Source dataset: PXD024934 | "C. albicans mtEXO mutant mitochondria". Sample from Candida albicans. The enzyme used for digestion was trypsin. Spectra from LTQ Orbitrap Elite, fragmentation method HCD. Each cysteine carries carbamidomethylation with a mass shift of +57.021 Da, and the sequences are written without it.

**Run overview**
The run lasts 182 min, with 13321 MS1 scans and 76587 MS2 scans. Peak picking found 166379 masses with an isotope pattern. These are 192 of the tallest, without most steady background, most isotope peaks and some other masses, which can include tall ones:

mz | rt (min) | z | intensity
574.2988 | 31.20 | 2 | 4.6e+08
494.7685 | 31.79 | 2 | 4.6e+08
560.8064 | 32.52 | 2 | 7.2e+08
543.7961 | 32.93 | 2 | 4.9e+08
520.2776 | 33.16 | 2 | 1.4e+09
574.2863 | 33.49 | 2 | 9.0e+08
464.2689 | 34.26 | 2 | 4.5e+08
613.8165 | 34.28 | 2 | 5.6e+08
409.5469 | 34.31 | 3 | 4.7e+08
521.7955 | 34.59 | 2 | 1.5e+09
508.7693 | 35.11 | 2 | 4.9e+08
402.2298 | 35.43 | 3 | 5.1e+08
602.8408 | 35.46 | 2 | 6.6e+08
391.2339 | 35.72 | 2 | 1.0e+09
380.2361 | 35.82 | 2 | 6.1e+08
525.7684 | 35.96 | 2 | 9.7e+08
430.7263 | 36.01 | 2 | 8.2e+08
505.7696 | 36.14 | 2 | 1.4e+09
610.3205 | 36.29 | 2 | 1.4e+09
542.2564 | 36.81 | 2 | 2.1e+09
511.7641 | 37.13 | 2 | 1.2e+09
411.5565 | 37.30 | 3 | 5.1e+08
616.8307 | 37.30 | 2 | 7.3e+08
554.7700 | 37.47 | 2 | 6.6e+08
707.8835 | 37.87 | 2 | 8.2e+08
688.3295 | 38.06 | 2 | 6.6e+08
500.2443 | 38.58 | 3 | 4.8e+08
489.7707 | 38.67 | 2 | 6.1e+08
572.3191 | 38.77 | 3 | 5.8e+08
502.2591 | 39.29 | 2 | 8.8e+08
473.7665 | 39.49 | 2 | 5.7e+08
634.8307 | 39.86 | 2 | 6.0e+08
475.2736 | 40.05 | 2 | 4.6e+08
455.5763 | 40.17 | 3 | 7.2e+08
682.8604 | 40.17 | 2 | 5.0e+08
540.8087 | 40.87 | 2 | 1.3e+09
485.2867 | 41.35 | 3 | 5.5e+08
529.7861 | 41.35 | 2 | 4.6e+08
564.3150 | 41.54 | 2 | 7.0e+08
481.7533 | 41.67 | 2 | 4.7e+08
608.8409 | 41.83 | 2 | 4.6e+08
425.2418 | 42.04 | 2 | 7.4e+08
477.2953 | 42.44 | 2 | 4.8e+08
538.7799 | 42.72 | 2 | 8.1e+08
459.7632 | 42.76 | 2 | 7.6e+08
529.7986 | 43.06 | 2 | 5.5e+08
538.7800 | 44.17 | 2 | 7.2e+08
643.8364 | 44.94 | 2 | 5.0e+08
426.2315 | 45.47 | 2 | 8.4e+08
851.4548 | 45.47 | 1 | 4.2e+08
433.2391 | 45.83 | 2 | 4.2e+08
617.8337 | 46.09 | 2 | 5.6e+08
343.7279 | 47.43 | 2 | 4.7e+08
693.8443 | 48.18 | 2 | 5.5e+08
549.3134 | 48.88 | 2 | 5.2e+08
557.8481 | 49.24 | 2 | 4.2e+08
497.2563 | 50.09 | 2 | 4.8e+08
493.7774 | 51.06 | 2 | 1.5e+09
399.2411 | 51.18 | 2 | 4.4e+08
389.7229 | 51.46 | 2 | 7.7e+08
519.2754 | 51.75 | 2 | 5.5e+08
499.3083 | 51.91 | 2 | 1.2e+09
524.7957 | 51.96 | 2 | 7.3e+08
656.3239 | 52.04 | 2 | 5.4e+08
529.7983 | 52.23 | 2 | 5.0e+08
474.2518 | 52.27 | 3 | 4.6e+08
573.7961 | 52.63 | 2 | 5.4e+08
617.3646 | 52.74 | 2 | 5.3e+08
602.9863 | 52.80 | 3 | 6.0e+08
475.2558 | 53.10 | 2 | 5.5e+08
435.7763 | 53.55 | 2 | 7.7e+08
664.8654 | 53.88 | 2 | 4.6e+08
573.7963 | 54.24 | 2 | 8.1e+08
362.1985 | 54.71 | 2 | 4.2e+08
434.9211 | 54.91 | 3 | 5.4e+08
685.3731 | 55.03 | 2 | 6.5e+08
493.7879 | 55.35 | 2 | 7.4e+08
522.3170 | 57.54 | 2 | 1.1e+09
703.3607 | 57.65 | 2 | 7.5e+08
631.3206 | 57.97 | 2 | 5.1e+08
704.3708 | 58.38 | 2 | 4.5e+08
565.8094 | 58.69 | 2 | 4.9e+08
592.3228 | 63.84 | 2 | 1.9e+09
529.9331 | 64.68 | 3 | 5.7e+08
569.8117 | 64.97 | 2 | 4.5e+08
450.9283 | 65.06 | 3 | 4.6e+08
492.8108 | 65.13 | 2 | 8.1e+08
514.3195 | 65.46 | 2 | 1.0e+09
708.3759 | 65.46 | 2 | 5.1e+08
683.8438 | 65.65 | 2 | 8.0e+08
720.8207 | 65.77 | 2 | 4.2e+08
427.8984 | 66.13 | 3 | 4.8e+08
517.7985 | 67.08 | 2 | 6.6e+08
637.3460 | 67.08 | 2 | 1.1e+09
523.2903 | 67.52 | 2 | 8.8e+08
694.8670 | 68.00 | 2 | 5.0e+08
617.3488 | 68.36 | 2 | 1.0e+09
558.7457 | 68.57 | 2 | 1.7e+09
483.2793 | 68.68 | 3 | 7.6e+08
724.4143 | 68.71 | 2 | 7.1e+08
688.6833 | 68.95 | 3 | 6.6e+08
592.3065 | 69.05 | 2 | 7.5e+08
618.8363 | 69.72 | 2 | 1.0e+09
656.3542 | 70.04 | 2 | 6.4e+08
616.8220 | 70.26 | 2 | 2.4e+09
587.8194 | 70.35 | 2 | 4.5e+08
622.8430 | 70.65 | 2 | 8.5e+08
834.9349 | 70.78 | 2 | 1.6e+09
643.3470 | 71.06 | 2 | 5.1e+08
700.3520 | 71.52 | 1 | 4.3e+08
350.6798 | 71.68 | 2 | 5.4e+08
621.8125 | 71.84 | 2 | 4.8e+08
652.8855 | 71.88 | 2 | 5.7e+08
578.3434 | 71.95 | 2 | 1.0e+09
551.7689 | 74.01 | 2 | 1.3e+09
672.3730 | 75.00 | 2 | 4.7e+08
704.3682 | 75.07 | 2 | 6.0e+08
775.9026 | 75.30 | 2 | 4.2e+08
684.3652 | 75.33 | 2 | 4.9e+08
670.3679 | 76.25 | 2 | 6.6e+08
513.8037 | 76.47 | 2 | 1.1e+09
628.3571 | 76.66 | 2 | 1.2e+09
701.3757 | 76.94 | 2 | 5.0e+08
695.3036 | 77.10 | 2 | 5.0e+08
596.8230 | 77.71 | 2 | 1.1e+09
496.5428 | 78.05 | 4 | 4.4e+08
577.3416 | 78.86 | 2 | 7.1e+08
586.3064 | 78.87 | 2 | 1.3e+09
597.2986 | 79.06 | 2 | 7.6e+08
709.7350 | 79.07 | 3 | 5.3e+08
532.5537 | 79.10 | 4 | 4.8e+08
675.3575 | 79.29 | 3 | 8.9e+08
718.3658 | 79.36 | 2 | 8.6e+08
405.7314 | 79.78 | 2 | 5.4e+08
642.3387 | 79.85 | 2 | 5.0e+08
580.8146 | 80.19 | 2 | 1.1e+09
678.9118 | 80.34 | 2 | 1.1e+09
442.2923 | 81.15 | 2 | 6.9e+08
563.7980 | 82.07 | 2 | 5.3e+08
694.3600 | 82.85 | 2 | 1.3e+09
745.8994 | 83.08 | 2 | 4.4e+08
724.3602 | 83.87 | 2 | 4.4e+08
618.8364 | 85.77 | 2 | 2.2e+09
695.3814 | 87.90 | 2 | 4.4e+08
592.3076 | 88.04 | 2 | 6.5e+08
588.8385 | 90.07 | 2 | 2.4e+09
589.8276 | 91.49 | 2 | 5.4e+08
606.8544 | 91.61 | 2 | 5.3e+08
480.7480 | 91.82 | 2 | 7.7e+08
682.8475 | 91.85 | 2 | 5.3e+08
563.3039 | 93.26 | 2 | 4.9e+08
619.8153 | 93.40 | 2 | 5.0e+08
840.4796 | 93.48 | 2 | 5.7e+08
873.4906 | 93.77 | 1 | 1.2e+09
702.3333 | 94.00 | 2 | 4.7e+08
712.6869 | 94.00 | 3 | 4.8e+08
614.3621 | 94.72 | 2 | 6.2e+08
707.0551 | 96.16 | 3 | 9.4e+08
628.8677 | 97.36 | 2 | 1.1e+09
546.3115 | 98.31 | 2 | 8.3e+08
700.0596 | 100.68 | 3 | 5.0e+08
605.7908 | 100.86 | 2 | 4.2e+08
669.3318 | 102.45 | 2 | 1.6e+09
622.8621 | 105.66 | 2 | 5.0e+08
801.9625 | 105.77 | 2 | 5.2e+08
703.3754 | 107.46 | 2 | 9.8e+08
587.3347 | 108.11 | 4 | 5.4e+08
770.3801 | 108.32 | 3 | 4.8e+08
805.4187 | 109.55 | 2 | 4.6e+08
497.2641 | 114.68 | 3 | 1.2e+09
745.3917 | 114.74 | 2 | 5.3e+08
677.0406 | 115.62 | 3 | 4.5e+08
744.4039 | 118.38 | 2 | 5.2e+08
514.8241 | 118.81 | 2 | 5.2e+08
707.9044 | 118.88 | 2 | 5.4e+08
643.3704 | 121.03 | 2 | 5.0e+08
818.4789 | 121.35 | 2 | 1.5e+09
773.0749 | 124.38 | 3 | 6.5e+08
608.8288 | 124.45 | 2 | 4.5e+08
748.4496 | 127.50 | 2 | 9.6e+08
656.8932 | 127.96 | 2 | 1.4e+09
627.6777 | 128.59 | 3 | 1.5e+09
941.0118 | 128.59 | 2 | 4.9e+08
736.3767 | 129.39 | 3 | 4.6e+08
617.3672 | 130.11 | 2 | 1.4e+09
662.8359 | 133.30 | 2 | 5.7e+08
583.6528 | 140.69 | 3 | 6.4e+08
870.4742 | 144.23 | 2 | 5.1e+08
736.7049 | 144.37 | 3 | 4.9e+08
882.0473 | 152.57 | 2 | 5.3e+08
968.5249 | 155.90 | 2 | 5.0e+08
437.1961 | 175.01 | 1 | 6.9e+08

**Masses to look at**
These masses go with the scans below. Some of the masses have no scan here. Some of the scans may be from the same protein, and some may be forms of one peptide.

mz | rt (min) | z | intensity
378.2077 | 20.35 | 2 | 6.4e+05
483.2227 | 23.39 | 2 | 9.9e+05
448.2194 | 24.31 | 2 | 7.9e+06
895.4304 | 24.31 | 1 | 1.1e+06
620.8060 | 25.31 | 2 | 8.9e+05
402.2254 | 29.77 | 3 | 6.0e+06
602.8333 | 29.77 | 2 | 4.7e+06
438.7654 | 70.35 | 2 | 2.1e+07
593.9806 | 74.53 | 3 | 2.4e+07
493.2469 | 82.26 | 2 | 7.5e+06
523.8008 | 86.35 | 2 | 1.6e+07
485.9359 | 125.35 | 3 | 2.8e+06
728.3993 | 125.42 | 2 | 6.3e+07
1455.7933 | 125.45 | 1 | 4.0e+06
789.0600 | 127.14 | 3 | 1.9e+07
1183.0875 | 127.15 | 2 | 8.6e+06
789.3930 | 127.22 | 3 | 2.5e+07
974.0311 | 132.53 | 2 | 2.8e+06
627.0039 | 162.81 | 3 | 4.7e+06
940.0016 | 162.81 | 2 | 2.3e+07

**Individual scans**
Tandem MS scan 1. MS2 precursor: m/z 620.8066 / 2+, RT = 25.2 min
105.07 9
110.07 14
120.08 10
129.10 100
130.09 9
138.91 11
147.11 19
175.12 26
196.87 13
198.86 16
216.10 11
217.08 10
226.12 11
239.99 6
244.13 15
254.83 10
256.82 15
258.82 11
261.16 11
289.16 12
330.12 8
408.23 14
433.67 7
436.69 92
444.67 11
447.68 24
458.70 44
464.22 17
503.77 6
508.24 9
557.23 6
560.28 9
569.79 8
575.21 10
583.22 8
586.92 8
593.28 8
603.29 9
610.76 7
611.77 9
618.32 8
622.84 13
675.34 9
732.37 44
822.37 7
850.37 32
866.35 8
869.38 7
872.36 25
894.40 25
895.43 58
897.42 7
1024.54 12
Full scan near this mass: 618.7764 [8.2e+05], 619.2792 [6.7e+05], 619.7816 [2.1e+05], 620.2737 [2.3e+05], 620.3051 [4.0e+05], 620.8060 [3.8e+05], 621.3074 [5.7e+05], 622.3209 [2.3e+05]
Fragment ions:
* 175.12 = y1 +R
* 289.16 = y2 +N
* 618.32 = y5 +SIE
* 675.34 = y6 +G
* 732.37 = y7 +G
* 895.43 = y8 +Y
* 569.79 = y10^2+ +DK
* 217.08 = b2 +TD
* 508.24 = b4 +KY
* 464.22 = int DKYG
Peptide call: TDKYGGSIENR via the M+1 peak - 0.99

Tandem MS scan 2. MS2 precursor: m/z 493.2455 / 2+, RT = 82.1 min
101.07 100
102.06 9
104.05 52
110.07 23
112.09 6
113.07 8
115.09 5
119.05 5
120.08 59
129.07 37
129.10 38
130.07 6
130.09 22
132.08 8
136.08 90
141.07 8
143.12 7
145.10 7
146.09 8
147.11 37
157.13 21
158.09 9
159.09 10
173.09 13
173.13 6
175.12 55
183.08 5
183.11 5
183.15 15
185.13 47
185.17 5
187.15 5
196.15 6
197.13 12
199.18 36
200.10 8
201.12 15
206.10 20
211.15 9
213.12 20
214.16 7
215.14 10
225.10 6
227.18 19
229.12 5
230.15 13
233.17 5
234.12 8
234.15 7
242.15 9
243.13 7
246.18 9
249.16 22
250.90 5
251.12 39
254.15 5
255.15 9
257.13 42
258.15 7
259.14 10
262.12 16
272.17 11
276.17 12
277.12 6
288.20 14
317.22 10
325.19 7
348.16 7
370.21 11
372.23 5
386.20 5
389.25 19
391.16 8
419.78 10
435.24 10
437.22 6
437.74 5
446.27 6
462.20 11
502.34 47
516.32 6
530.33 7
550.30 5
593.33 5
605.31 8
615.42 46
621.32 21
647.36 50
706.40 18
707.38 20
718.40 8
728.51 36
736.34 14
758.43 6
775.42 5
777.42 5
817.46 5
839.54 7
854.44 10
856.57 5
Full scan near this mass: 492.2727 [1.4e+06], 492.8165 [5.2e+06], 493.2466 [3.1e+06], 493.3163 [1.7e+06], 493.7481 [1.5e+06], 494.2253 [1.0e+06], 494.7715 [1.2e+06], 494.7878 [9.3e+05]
Fragment ions:
* 147.11 = y1 +K
* 246.18 = y2 +V
* 317.22 = y3 +A
* 446.27 = y4 +E
* 593.33 = y5 +F
* 854.44 = y7 +FN
* 129.10 = y1-H2O
* 130.09 = y1-NH3
* 251.12 = a2
* 102.06 = E immonium
* 104.05 = M immonium
* 120.08 = F immonium
Peptide call: MFNFEAVK - 0.99
Likely also present: GAQLILLTR, 2+, precursor 492.82. Ions: b2 129.07, y1 175.12, b3 257.13, y2 276.17, b4 370.21, y3 389.25, y4 502.34, y5 615.42, y6 728.51

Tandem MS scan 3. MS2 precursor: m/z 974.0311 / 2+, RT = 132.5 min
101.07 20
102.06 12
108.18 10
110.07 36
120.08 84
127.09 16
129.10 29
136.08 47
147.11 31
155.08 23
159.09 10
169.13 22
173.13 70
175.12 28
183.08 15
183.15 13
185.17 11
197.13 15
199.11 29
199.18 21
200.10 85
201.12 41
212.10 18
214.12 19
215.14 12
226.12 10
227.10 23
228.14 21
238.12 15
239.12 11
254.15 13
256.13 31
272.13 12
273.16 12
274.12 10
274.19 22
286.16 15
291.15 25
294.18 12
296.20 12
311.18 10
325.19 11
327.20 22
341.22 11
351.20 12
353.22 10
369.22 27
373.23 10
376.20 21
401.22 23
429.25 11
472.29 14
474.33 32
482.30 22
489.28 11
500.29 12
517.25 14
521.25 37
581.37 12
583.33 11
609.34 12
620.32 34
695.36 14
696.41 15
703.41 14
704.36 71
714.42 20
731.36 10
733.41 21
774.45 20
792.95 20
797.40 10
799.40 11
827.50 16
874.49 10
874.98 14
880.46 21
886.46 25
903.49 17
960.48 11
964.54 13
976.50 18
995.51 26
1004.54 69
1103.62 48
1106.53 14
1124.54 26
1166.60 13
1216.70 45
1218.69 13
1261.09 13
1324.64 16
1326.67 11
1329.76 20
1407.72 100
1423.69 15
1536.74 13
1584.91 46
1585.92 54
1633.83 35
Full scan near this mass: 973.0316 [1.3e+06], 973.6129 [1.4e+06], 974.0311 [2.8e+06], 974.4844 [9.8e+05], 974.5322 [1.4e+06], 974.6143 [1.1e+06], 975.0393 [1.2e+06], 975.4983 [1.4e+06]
Fragment ions:
* 175.12 = y1 +R
* 376.20 = y3 +SN
* 489.28 = y4 +I
* 703.41 = y6 +TL
* 774.45 = y7 +A
* 903.49 = y8 +E
* 1004.54 = y9 +T
* 1103.62 = y10 +V
* 1216.70 = y11 +L
* 1584.91 = y15
* 792.95 = y15^2+
* 874.49 = y16^2+ +Y
* 200.10 = b2 +AQ
* 517.25 = b5 +YPG
* 886.46 = y8-NH3
* 183.08 = b2-NH3
* 238.12 = int PGT-H2O
* 256.13 = int PGT
* 369.22 = int PGTL
* 482.30 = int PGTLL
* 581.37 = int PGTLLV
* 101.07 = Q immonium
* 102.06 = E immonium
* 136.08 = Y immonium
* 1585.92 = y15 iso1
Peptide call: AQYPGTLLVTEATLISNR - 0.90

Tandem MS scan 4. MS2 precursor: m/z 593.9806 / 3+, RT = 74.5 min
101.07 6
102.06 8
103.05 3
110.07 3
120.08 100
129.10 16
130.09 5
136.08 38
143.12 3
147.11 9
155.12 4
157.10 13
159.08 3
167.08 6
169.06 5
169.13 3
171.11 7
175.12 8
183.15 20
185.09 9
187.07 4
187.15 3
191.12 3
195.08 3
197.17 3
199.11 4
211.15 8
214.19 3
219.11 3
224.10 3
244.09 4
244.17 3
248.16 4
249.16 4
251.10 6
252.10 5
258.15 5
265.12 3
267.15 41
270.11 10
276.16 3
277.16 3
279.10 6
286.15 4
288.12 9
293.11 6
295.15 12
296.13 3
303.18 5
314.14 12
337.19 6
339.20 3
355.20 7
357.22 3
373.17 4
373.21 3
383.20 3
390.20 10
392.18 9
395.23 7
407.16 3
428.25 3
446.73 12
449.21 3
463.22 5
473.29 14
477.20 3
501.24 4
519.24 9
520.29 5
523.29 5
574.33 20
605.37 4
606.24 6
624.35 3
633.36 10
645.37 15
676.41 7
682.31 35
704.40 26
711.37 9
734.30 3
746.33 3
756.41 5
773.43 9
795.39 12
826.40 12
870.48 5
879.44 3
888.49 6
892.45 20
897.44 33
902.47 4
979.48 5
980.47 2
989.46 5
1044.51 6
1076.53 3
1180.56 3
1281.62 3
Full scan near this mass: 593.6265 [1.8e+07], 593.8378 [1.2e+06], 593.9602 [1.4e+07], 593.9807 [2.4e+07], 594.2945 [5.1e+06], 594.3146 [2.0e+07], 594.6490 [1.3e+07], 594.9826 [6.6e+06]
Fragment ions:
* 147.11 = y1 +K
* 276.16 = y2 +E
* 390.20 = y3 +N
* 519.24 = y4 +E
* 682.31 = y5 +Y
* 795.39 = y6 +I
* 892.45 = y7 +P
* 446.73 = y7^2+
* 979.48 = y8 +S
* 1076.53 = y9 +P
* 357.22 = b3 +KLD
* 633.36 = b5 +YL
* 704.40 = b6 +A
* 888.49 = b8 +PS
* 129.10 = y1-H2O
* 130.09 = y1-NH3
* 258.15 = y2-H2O
* 373.17 = y3-NH3
* 501.24 = y4-H2O
* 339.20 = b3-H2O
* 870.48 = b8-H2O
* 214.19 = a2
* 605.37 = a5
* 676.41 = a6
* 392.18 = int LDY
* 395.23 = int PSPI
* 407.16 = int YEN
* 463.22 = int DYLA
* 102.06 = E immonium
* 136.08 = Y immonium
Peptide call: KLDYLAPSPIYENEK - 0.99
Likely also present: EGTIPTDYEQATGLQR, 3+, precursor 593.63. Ions: y1 175.12, b2 187.07, b3 288.12, y2 303.18, y4 473.29, y5 574.33, y6 645.37, y7 773.43, y8 902.47, y10 1180.56, y11 1281.62

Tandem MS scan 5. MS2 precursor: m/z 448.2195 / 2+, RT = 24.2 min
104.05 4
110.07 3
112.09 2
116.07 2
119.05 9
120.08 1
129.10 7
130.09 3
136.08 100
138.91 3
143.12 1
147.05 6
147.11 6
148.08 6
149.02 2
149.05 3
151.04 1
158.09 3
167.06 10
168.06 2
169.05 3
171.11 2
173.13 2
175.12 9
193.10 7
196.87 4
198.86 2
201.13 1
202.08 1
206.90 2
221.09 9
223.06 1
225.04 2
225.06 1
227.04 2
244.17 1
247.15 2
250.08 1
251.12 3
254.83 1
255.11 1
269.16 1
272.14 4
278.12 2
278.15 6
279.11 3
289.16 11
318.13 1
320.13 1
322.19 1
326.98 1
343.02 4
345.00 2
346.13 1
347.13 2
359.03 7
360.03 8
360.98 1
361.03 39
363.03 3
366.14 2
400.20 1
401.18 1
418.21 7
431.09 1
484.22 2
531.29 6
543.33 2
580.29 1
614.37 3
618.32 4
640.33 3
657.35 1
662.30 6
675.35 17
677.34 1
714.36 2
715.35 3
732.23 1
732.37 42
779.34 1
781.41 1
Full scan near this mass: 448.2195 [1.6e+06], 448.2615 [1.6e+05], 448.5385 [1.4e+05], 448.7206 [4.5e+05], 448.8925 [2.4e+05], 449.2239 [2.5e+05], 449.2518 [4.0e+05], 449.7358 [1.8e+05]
Fragment ions:
* 175.12 = y1 +R
* 289.16 = y2 +N
* 418.21 = y3 +E
* 531.29 = y4 +I
* 618.32 = y5 +S
* 675.35 = y6 +G
* 732.37 = y7 +G
* 221.09 = b2 +YG
* 278.12 = b3 +G
* 158.09 = y1-NH3
* 272.14 = y2-NH3
* 400.20 = y3-H2O
* 401.18 = y3-NH3
* 714.36 = y7-H2O
* 347.13 = b4-H2O
* 193.10 = a2
* 173.13 = int SI-CO
* 201.13 = int SI
* 202.08 = int GGS
* 112.09 = R-NH3 immonium
* 136.08 = Y immonium
Peptide call: YGGSIENR - 0.99

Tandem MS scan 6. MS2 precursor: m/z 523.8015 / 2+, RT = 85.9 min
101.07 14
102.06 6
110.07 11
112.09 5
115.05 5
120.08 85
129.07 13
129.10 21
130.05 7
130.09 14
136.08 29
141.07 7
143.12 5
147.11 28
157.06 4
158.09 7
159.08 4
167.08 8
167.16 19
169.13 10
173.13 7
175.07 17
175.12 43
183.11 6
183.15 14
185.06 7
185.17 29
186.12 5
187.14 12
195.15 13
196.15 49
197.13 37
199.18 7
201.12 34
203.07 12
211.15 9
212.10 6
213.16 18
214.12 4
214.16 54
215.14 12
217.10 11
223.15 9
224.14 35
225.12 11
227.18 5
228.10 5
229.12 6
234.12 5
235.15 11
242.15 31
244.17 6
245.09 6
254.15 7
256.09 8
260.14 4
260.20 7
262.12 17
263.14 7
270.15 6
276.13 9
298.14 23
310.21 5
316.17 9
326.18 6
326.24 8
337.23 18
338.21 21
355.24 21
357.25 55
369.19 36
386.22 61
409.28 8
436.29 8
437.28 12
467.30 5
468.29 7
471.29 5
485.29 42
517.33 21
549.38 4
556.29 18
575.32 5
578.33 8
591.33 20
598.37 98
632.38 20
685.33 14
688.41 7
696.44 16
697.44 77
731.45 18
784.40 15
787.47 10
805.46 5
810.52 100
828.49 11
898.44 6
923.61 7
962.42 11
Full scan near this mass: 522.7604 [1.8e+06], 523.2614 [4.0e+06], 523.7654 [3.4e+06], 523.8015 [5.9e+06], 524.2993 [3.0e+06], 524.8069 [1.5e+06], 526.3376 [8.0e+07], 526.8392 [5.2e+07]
Fragment ions:
* 147.11 = y1 +K
* 260.20 = y2 +I
* 357.25 = y3 +P
* 632.38 = y5 +FQ
* 731.45 = y6 +V
* 203.07 = b2 +DS
* 129.10 = y1-H2O
* 130.09 = y1-NH3
* 467.30 = y4-H2O
* 468.29 = y4-NH3
* 185.06 = b2-H2O
* 298.14 = b3-H2O
* 175.07 = a2
* 101.07 = Q immonium
* 120.08 = F immonium
Peptide call: DSLVFQPIK - 0.99

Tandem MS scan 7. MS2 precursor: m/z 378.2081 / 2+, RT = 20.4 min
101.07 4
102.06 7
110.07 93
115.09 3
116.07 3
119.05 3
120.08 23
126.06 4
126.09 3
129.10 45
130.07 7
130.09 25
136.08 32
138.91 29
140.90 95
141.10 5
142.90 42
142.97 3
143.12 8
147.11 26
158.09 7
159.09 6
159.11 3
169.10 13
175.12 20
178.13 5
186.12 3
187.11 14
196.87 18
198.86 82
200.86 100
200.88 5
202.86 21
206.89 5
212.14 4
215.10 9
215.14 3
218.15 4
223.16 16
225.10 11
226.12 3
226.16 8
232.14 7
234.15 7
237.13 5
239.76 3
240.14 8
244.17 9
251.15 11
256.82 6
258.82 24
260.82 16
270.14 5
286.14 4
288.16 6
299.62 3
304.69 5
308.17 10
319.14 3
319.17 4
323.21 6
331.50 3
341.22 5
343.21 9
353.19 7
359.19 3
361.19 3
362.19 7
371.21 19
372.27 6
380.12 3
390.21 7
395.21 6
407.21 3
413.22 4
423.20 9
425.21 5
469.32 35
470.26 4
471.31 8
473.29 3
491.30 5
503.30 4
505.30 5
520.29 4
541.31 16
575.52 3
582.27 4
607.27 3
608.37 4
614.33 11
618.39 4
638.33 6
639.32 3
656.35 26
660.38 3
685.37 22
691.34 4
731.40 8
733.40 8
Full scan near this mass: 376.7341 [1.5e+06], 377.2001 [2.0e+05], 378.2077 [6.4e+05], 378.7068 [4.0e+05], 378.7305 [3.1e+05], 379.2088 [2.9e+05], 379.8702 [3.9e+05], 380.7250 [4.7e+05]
Fragment ions:
* 147.11 = y1 +K
* 234.15 = y2 +S
* 371.21 = y3 +H
* 541.31 = y5 +AV
* 656.35 = y6 +D
* 215.10 = b2 +VD
* 286.14 = b3 +A
* 129.10 = y1-H2O
* 130.09 = y1-NH3
* 353.19 = y3-H2O
* 638.33 = y6-H2O
* 187.11 = a2
* 308.17 = int AVH
* 395.21 = int AVHS
* 423.20 = int DAVH
* 110.07 = H immonium
Peptide call: VDAVHSK - 0.80

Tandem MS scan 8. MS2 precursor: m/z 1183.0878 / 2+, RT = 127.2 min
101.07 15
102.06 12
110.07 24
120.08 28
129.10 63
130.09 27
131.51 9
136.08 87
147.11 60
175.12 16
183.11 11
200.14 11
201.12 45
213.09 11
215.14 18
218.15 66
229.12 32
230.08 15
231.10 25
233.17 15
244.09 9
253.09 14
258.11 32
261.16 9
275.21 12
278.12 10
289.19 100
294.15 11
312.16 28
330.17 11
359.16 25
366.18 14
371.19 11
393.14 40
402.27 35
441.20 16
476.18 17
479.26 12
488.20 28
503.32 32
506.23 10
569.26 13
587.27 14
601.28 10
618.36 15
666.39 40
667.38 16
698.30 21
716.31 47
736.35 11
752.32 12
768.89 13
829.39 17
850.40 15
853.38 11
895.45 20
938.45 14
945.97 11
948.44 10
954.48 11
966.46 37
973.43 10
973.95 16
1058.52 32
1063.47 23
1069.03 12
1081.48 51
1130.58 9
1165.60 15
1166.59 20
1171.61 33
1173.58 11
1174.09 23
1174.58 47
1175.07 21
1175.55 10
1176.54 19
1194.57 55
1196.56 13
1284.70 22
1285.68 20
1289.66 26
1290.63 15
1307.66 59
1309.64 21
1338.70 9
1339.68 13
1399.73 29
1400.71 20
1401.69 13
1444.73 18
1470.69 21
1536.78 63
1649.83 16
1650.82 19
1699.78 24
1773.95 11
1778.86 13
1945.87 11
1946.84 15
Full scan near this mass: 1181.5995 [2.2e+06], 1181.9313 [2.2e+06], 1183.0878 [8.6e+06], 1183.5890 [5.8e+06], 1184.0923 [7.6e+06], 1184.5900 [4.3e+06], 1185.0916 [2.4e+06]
Fragment ions:
* 147.11 = y1 +K
* 218.15 = y2 +A
* 289.19 = y3 +A
* 402.27 = y4 +I
* 503.32 = y5 +T
* 666.39 = y6 +Y
* 895.45 = y8 +ND
* 1058.52 = y9 +Y
* 1171.61 = y10 +I
* 1284.70 = y11 +I
* 1399.73 = y12 +D
* 1536.78 = y13 +H
* 768.89 = y13^2+
* 1069.03 = y18^2+
* 229.12 = b2 +EV
* 330.17 = b3 +T
* 587.27 = b5 +EQ
* 716.31 = b6 +E
* 829.39 = b7 +I
* 966.46 = b8 +H
* 1081.48 = b9 +D
* 1194.57 = b10 +I
* 1307.66 = b11 +I
* 1699.78 = b14 +YND
* 850.40 = b14^2+
* 129.10 = y1-H2O
* 130.09 = y1-NH3
* 200.14 = y2-H2O
* 312.16 = b3-H2O
* 441.20 = b4-H2O
* 569.26 = b5-H2O
* 698.30 = b6-H2O
* 1063.47 = b9-H2O
* 1290.63 = b11-NH3
* 973.95 = b16-NH3^2+
* 102.06 = a1
* 201.12 = a2
* 1174.09 = p-H2O^2+
* 1174.58 = p-NH3^2+
* 213.09 = int TE-H2O
* 215.14 = int TI
* 230.08 = int ND
* 231.10 = int TE
* 253.09 = int HD
* 258.11 = int EQ
* 278.12 = int YN
* 359.16 = int TEQ
* 366.18 = int IHD
* 371.19 = int QEI
* 393.14 = int YND
* 479.26 = int IHDI
* 488.20 = int TEQE
* 506.23 = int IYND
* 101.07 = Q immonium
* 110.07 = H immonium
* 136.08 = Y immonium
Peptide call: EVTEQEIHDIIYNDYTIAAK - 0.99

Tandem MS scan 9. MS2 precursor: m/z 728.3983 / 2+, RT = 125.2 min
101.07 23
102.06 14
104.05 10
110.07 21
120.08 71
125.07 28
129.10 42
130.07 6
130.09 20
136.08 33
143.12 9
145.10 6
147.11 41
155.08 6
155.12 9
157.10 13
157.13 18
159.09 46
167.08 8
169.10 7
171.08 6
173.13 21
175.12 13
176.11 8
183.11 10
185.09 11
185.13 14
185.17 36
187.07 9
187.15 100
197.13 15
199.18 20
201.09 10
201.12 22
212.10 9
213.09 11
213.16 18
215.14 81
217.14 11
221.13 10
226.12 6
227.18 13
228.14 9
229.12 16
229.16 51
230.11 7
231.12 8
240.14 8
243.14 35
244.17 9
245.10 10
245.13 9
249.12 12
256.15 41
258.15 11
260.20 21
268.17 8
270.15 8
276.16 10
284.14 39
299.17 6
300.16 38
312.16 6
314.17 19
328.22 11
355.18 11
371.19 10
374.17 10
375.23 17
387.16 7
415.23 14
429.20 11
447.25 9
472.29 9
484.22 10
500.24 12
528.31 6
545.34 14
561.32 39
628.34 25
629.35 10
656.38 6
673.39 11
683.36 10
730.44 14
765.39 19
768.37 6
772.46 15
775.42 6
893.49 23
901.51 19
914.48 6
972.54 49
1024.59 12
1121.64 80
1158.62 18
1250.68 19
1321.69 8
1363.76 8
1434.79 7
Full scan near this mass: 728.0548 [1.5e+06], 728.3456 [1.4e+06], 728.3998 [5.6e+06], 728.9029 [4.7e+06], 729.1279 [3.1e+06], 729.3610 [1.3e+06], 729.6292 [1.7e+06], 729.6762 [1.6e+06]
Fragment ions:
* 147.11 = y1 +K
* 276.16 = y2 +E
* 375.23 = y3 +V
* 545.34 = y5 +GI
* 673.39 = y6 +Q
* 772.46 = y7 +V
* 901.51 = y8 +E
* 972.54 = y9 +A
* 1158.62 = y10 +W
* 628.34 = y11^2+ +P
* 201.12 = b2 +LS
* 129.10 = y1-H2O
* 130.09 = y1-NH3
* 258.15 = y2-H2O
* 528.31 = y5-NH3
* 183.11 = b2-H2O
* 765.39 = b7-H2O
* 173.13 = a2
* 299.17 = int QGI
* 300.16 = int AEV
* 355.18 = int PWA
* 484.22 = int PWAE
* 101.07 = Q immonium
* 102.06 = E immonium
* 159.09 = W immonium
Peptide call: LSPWAEVQGIVEK - 0.99

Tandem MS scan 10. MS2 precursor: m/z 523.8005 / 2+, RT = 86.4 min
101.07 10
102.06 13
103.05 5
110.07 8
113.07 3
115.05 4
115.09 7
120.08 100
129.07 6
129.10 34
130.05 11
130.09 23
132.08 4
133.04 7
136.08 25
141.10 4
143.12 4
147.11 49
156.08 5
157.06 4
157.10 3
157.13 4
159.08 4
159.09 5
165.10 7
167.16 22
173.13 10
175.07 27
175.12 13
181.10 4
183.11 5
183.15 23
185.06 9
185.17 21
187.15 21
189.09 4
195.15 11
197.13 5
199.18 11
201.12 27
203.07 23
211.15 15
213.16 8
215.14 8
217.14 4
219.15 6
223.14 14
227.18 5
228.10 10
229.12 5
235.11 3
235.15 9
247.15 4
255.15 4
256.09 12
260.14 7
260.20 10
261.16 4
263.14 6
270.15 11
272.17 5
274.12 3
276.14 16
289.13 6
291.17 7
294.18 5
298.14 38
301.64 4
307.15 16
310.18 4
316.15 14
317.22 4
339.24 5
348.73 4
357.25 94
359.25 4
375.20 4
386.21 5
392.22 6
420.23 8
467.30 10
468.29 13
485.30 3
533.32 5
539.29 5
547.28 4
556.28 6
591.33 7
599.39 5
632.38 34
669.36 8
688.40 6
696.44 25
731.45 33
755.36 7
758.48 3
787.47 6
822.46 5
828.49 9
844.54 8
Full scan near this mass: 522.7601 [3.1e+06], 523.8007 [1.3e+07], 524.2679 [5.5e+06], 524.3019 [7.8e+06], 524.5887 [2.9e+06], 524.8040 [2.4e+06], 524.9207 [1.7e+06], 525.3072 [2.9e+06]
The same precursor as scan 6. Recurring here: that scan's b2, y1, y2, y3, y5 and y6.
Fragment ions:
* 147.11 = y1 +K
* 260.20 = y2 +I
* 357.25 = y3 +P
* 632.38 = y5 +FQ
* 731.45 = y6 +V
* 844.54 = y7 +L
* 203.07 = b2 +DS
* 316.15 = b3 +L
* 129.10 = y1-H2O
* 130.09 = y1-NH3
* 339.24 = y3-H2O
* 467.30 = y4-H2O
* 468.29 = y4-NH3
* 185.06 = b2-H2O
* 298.14 = b3-H2O
* 175.07 = a2
* 173.13 = int SL-CO
* 183.11 = int SL-H2O
* 183.15 = int PI-CO
* 185.17 = int LV-CO
* 201.12 = int SL
* 211.15 = int PI
* 213.16 = int LV
* 219.15 = int VF-CO
* 247.15 = int VF
* 276.14 = int FQ
* 375.20 = int VFQ
* 101.07 = Q immonium
* 120.08 = F immonium
Peptide call: DSLVFQPIK - 0.99

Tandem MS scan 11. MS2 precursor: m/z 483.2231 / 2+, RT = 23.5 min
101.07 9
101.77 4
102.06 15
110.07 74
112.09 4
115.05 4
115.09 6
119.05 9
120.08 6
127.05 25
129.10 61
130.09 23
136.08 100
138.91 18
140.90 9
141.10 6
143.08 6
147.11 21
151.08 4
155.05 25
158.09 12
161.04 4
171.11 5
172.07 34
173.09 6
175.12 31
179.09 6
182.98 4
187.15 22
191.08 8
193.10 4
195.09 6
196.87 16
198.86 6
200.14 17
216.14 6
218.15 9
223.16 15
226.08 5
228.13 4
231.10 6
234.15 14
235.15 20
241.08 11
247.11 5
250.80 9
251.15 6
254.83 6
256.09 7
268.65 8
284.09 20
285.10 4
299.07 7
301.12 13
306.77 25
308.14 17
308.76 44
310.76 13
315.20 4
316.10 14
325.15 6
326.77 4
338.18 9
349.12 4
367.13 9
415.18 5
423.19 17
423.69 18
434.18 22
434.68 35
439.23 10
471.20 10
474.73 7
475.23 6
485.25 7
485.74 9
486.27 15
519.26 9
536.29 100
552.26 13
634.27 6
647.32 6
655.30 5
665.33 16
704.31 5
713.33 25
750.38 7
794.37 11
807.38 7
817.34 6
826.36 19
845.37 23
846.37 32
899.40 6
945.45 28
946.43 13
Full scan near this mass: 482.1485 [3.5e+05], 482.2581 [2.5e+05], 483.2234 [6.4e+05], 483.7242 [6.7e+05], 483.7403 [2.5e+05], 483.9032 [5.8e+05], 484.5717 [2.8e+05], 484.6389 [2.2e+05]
Fragment ions:
* 175.12 = y1 +R
* 338.18 = y2 +Y
* 439.23 = y3 +T
* 536.29 = y4 +P
* 268.65 = y4^2+
* 665.33 = y5 +E
* 794.37 = y6 +E
* 172.07 = b2 +GN
* 301.12 = b3 +E
* 158.09 = y1-NH3
* 519.26 = y4-NH3
* 647.32 = y5-H2O
* 155.05 = b2-NH3
* 284.09 = b3-NH3
* 102.06 = E immonium
* 112.09 = R-NH3 immonium
* 136.08 = Y immonium
Peptide call: GNEEPTYR - 0.99

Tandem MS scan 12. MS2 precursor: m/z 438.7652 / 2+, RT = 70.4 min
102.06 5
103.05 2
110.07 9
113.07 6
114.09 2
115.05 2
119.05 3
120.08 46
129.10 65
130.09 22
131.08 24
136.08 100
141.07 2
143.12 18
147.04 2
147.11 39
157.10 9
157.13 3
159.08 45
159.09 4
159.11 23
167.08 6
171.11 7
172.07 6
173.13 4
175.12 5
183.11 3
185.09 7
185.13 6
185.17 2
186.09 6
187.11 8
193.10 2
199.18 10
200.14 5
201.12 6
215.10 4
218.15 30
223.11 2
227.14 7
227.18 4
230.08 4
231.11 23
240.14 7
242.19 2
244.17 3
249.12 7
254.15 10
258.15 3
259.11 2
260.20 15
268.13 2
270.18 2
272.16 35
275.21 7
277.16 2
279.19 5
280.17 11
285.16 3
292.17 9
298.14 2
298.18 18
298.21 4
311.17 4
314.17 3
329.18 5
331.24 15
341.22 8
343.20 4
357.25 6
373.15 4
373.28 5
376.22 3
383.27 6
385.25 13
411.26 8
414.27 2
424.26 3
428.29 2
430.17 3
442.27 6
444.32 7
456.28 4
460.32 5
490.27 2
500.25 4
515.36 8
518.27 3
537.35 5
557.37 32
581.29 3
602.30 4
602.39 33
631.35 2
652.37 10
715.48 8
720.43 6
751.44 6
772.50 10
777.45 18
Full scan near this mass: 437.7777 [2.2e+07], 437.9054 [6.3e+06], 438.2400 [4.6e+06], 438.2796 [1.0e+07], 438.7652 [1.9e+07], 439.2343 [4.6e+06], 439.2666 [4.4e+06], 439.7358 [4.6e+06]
Fragment ions:
* 147.11 = y1 +K
* 260.20 = y2 +L
* 373.28 = y3 +L
* 460.32 = y4 +S
* 557.37 = y5 +P
* 279.19 = y5^2+
* 720.43 = y6 +Y
* 777.45 = y7 +G
* 157.10 = b2 +VG
* 130.09 = y1-NH3
* 242.19 = y2-H2O
* 270.18 = y5-H2O^2+
* 129.10 = a2
* 292.17 = a3
* 280.17 = int PSL-H2O
* 298.18 = int PSL
* 411.26 = int PSLL
* 136.08 = Y immonium
Peptide call: VGYPSLLK - 0.99

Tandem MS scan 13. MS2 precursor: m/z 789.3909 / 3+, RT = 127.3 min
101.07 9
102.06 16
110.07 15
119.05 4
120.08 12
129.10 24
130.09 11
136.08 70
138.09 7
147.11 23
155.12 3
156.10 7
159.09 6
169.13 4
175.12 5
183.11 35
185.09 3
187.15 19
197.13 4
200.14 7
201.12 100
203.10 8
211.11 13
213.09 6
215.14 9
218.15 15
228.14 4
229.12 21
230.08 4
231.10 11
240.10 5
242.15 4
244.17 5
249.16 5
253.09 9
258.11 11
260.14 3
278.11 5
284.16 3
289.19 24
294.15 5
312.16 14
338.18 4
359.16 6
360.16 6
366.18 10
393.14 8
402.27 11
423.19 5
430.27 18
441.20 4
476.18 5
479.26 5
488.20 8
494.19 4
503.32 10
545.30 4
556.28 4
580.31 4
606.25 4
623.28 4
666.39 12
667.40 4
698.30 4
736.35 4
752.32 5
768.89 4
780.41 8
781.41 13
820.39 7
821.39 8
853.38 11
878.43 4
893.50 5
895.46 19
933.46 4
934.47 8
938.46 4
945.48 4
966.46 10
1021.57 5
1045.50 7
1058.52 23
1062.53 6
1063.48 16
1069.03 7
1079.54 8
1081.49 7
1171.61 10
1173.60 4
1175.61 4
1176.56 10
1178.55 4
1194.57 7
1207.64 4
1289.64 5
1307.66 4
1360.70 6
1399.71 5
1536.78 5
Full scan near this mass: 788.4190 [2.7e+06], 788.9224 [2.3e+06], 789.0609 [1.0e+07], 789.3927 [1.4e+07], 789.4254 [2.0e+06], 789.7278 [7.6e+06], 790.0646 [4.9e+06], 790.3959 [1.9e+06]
Fragment ions:
* 147.11 = y1 +K
* 218.15 = y2 +A
* 289.19 = y3 +A
* 402.27 = y4 +I
* 503.32 = y5 +T
* 666.39 = y6 +Y
* 781.41 = y7 +D
* 895.46 = y8 +N
* 1058.52 = y9 +Y
* 1171.61 = y10 +I
* 1399.71 = y12 +DI
* 1536.78 = y13 +H
* 768.89 = y13^2+
* 1069.03 = y18^2+
* 229.12 = b2 +EV
* 966.46 = b8
* 1081.49 = b9 +D
* 1194.57 = b10 +I
* 1307.66 = b11 +I
* 129.10 = y1-H2O
* 130.09 = y1-NH3
* 200.14 = y2-H2O
* 878.43 = y8-NH3
* 945.48 = y16-NH3^2+
* 211.11 = b2-H2O
* 312.16 = b3-H2O
* 441.20 = b4-H2O
* 698.30 = b6-H2O
* 1063.48 = b9-H2O
* 1176.56 = b10-H2O
* 1289.64 = b11-H2O
* 102.06 = a1
* 201.12 = a2
* 938.46 = a8
* 187.15 = int TI-CO
* 197.13 = int TI-H2O
* 203.10 = int TE-CO
* 213.09 = int TE-H2O
* 215.14 = int TI
* 230.08 = int ND
* 231.10 = int TE
* 240.10 = int EQ-H2O
* 253.09 = int HD
* 258.11 = int EQ
* 278.11 = int YN
* 359.16 = int TEQ
* 366.18 = int IHD
* 393.14 = int YND
* 479.26 = int IHDI
* 488.20 = int TEQE
* 101.07 = Q immonium
* 110.07 = H immonium
* 136.08 = Y immonium
Peptide call: EVTEQEIHDIIYNDYTIAAK via the M+1 peak - 0.90

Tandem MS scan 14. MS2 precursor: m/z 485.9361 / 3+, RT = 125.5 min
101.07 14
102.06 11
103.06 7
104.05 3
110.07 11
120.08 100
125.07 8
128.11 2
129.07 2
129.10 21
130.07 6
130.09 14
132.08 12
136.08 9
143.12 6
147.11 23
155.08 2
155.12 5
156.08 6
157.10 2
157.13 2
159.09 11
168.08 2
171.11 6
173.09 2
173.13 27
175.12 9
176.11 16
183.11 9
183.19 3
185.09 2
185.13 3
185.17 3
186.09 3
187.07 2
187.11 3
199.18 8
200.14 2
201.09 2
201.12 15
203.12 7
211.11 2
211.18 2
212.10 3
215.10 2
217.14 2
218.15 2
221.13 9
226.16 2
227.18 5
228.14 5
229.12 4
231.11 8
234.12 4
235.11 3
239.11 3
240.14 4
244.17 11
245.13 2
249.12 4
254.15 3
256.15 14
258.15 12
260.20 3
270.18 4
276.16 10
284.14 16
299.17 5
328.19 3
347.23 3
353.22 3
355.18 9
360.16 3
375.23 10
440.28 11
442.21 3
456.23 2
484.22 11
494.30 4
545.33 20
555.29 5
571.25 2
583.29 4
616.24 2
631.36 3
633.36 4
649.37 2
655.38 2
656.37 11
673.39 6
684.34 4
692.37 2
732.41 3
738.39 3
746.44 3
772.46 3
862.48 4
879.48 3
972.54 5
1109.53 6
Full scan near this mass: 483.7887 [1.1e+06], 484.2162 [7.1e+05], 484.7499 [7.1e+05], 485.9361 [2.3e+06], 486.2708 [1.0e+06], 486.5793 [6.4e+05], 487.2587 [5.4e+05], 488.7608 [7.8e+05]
The same neutral mass as scan 9, at another charge and at about the same time. Recurring here: scan 9's b2, y1, y2, y3, y5, y6, y7 and y9.
Fragment ions:
* 147.11 = y1 +K
* 276.16 = y2 +E
* 375.23 = y3 +V
* 545.33 = y5 +GI
* 673.39 = y6 +Q
* 772.46 = y7 +V
* 972.54 = y9 +AE
* 201.12 = b2 +LS
* 555.29 = b5 +PWA
* 684.34 = b6 +E
* 129.10 = y1-H2O
* 130.09 = y1-NH3
* 258.15 = y2-H2O
* 130.07 = y2-NH3^2+
* 655.38 = y6-H2O
* 656.37 = y6-NH3
* 328.19 = y6-H2O^2+
* 183.11 = b2-H2O
* 173.13 = a2
* 270.18 = a3
* 299.17 = int QGI
* 355.18 = int PWA
* 442.21 = int SPWA
* 484.22 = int PWAE
* 583.29 = int PWAEV
* 101.07 = Q immonium
* 102.06 = E immonium
* 159.09 = W immonium
Peptide call: LSPWAEVQGIVEK - 0.99

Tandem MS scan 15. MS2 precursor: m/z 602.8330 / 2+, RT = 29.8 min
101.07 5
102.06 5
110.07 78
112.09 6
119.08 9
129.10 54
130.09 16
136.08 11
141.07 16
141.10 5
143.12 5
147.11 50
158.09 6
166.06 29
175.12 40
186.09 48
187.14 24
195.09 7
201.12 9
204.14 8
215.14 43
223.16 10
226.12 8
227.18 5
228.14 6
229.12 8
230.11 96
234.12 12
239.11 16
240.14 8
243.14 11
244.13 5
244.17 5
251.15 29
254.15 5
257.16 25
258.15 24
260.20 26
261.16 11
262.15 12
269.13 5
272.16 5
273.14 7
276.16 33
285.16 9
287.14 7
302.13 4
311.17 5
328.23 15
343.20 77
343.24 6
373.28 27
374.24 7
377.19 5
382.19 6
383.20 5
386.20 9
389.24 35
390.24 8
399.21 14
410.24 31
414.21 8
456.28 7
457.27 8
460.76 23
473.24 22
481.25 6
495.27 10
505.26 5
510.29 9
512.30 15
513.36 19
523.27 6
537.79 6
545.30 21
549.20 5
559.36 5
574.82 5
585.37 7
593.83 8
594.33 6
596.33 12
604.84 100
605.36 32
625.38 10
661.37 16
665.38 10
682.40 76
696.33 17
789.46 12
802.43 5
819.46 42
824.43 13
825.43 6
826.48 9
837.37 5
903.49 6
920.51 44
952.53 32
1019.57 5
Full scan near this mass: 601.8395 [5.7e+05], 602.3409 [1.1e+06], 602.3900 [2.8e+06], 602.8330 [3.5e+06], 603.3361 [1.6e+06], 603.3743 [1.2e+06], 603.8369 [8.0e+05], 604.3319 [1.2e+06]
Fragment ions:
* 175.12 = y1 +R
* 262.15 = y2 +S
* 399.21 = y3 +H
* 512.30 = y4 +L
* 625.38 = y5 +L
* 682.40 = y6 +G
* 819.46 = y7 +H
* 410.24 = y7^2+
* 920.51 = y8 +T
* 460.76 = y8^2+
* 1019.57 = y9 +V
* 510.29 = y9^2+
* 186.09 = b3 +GGA
* 285.16 = b4 +V
* 386.20 = b5 +T
* 523.27 = b6 +H
* 382.19 = y3-NH3
* 495.27 = y4-NH3
* 665.38 = y6-NH3
* 802.43 = y7-NH3
* 903.49 = y8-NH3
* 505.26 = b6-H2O
* 158.09 = a3
* 257.16 = a4
* 593.83 = p-H2O^2+
* 594.33 = p-NH3^2+
* 228.14 = int GAV
* 254.15 = int AVT-H2O
* 272.16 = int AVT
* 110.07 = H immonium
* 112.09 = R-NH3 immonium
Peptide call: GGAVTHGLLHSR - 0.99

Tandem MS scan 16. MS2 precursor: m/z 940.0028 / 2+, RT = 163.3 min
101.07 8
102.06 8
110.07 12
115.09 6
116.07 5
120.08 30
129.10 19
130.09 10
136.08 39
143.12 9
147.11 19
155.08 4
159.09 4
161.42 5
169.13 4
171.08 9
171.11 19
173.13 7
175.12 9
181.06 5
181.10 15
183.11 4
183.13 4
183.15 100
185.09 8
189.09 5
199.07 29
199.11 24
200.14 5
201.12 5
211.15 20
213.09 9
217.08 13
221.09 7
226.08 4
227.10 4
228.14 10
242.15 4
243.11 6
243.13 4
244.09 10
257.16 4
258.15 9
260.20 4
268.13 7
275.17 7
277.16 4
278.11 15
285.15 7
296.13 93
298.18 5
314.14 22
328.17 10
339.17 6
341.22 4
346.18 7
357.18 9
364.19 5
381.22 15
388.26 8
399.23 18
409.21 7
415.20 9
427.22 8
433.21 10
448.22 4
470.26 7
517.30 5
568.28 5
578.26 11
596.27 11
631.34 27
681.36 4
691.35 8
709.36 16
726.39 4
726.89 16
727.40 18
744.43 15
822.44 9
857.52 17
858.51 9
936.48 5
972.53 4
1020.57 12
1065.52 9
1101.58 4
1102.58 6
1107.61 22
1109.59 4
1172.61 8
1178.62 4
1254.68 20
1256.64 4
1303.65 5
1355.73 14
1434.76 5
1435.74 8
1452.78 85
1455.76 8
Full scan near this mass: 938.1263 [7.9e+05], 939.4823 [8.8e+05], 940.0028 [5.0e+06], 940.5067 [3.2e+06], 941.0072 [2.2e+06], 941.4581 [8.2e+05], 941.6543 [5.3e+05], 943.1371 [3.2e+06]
Fragment ions:
* 147.11 = y1 +K
* 275.17 = y2 +Q
* 388.26 = y3 +L
* 517.30 = y4 +E
* 631.34 = y5 +N
* 744.43 = y6 +I
* 857.52 = y7 +L
* 1020.57 = y8 +Y
* 1107.61 = y9 +S
* 1254.68 = y10 +F
* 1355.73 = y11 +T
* 1452.78 = y12 +P
* 726.89 = y12^2+
* 217.08 = b2 +ES
* 314.14 = b3 +P
* 427.22 = b4 +I
* 129.10 = y1-H2O
* 130.09 = y1-NH3
* 257.16 = y2-H2O
* 258.15 = y2-NH3
* 727.40 = y6-NH3
* 1434.76 = y12-H2O
* 199.07 = b2-H2O
* 296.13 = b3-H2O
* 409.21 = b4-H2O
* 102.06 = a1
* 189.09 = a2
* 399.23 = a4
* 171.11 = int PT-CO
* 181.10 = int PT-H2O
* 183.15 = int PI-CO
* 185.09 = int SP
* 199.11 = int PT
* 200.14 = int IN-CO
* 211.15 = int PI
* 226.08 = int NE-H2O
* 228.14 = int IN
* 242.15 = int LQ
* 243.13 = int EL
* 244.09 = int NE
* 277.16 = int YL
* 298.18 = int SPI
* 328.17 = int PTF-H2O
* 339.17 = int INE-H2O
* 341.22 = int LIN
* 346.18 = int PTF
* 357.18 = int INE
* 364.19 = int SYL
* 433.21 = int PTFS
* 470.26 = int LINE
* 709.36 = int PTFSYL
* 101.07 = Q immonium
* 120.08 = F immonium
* 136.08 = Y immonium
Peptide call: ESPIPTFSYLINELQK - 0.99

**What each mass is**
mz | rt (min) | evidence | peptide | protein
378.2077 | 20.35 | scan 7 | VDAVHSK (uncertain) | Probable NADPH dehydrogenase (Q5A4J9), if the peptide is right
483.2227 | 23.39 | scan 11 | GNEEPTYR | Probable NADPH dehydrogenase (Q5A4J9)
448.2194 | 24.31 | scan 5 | YGGSIENR | Probable NADPH dehydrogenase (Q5A4J9)
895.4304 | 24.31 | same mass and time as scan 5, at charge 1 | YGGSIENR | Probable NADPH dehydrogenase (Q5A4J9)
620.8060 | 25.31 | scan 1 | TDKYGGSIENR via the M+1 peak | Probable NADPH dehydrogenase (Q5A4J9)
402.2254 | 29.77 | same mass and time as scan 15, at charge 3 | GGAVTHGLLHSR | ALG5
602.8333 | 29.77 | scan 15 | GGAVTHGLLHSR | ALG5
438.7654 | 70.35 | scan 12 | VGYPSLLK | Probable NADPH dehydrogenase (Q5A4J9)
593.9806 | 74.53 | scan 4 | KLDYLAPSPIYENEK | Probable NADPH dehydrogenase (Q5A4J9)
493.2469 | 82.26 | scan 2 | MFNFEAVK | ALG5
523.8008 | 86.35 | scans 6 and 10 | DSLVFQPIK | Probable NADPH dehydrogenase (Q5A4J9)
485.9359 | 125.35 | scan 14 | LSPWAEVQGIVEK | Probable NADPH dehydrogenase (Q5A4J9)
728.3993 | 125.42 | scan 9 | LSPWAEVQGIVEK | Probable NADPH dehydrogenase (Q5A4J9)
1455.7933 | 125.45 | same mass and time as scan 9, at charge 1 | LSPWAEVQGIVEK | Probable NADPH dehydrogenase (Q5A4J9)
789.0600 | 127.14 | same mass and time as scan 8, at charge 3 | EVTEQEIHDIIYNDYTIAAK | Probable NADPH dehydrogenase (Q5A4J9)
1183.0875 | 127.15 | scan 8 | EVTEQEIHDIIYNDYTIAAK | Probable NADPH dehydrogenase (Q5A4J9)
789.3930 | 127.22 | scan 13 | EVTEQEIHDIIYNDYTIAAK via the M+1 peak | Probable NADPH dehydrogenase (Q5A4J9)
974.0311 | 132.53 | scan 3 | AQYPGTLLVTEATLISNR | Probable NADPH dehydrogenase (Q5A4J9)
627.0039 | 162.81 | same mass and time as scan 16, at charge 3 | ESPIPTFSYLINELQK | Probable NADPH dehydrogenase (Q5A4J9)
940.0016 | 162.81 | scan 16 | ESPIPTFSYLINELQK | Probable NADPH dehydrogenase (Q5A4J9)

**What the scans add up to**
- Scans 1, 3, 4, 5, 6, 8, 9, 10, 11, 12, 13, 14 and 16: 10 peptides of Probable NADPH dehydrogenase (CAALFM_C601420CA, Q5A4J9). These scans cover residues 9-17, 40-47, 62-79, 122-129, 132-146, 160-179, 211-221 and 245-273 of its 413 residues. Scan 7 may belong here too.
- Scans 2 and 15: 2 peptides of dolichyl-phosphate beta-glucosyltransferase (ALG5, A0A1D8PSA5). These scans cover residues 141-152 and 235-242 of its 323 residues.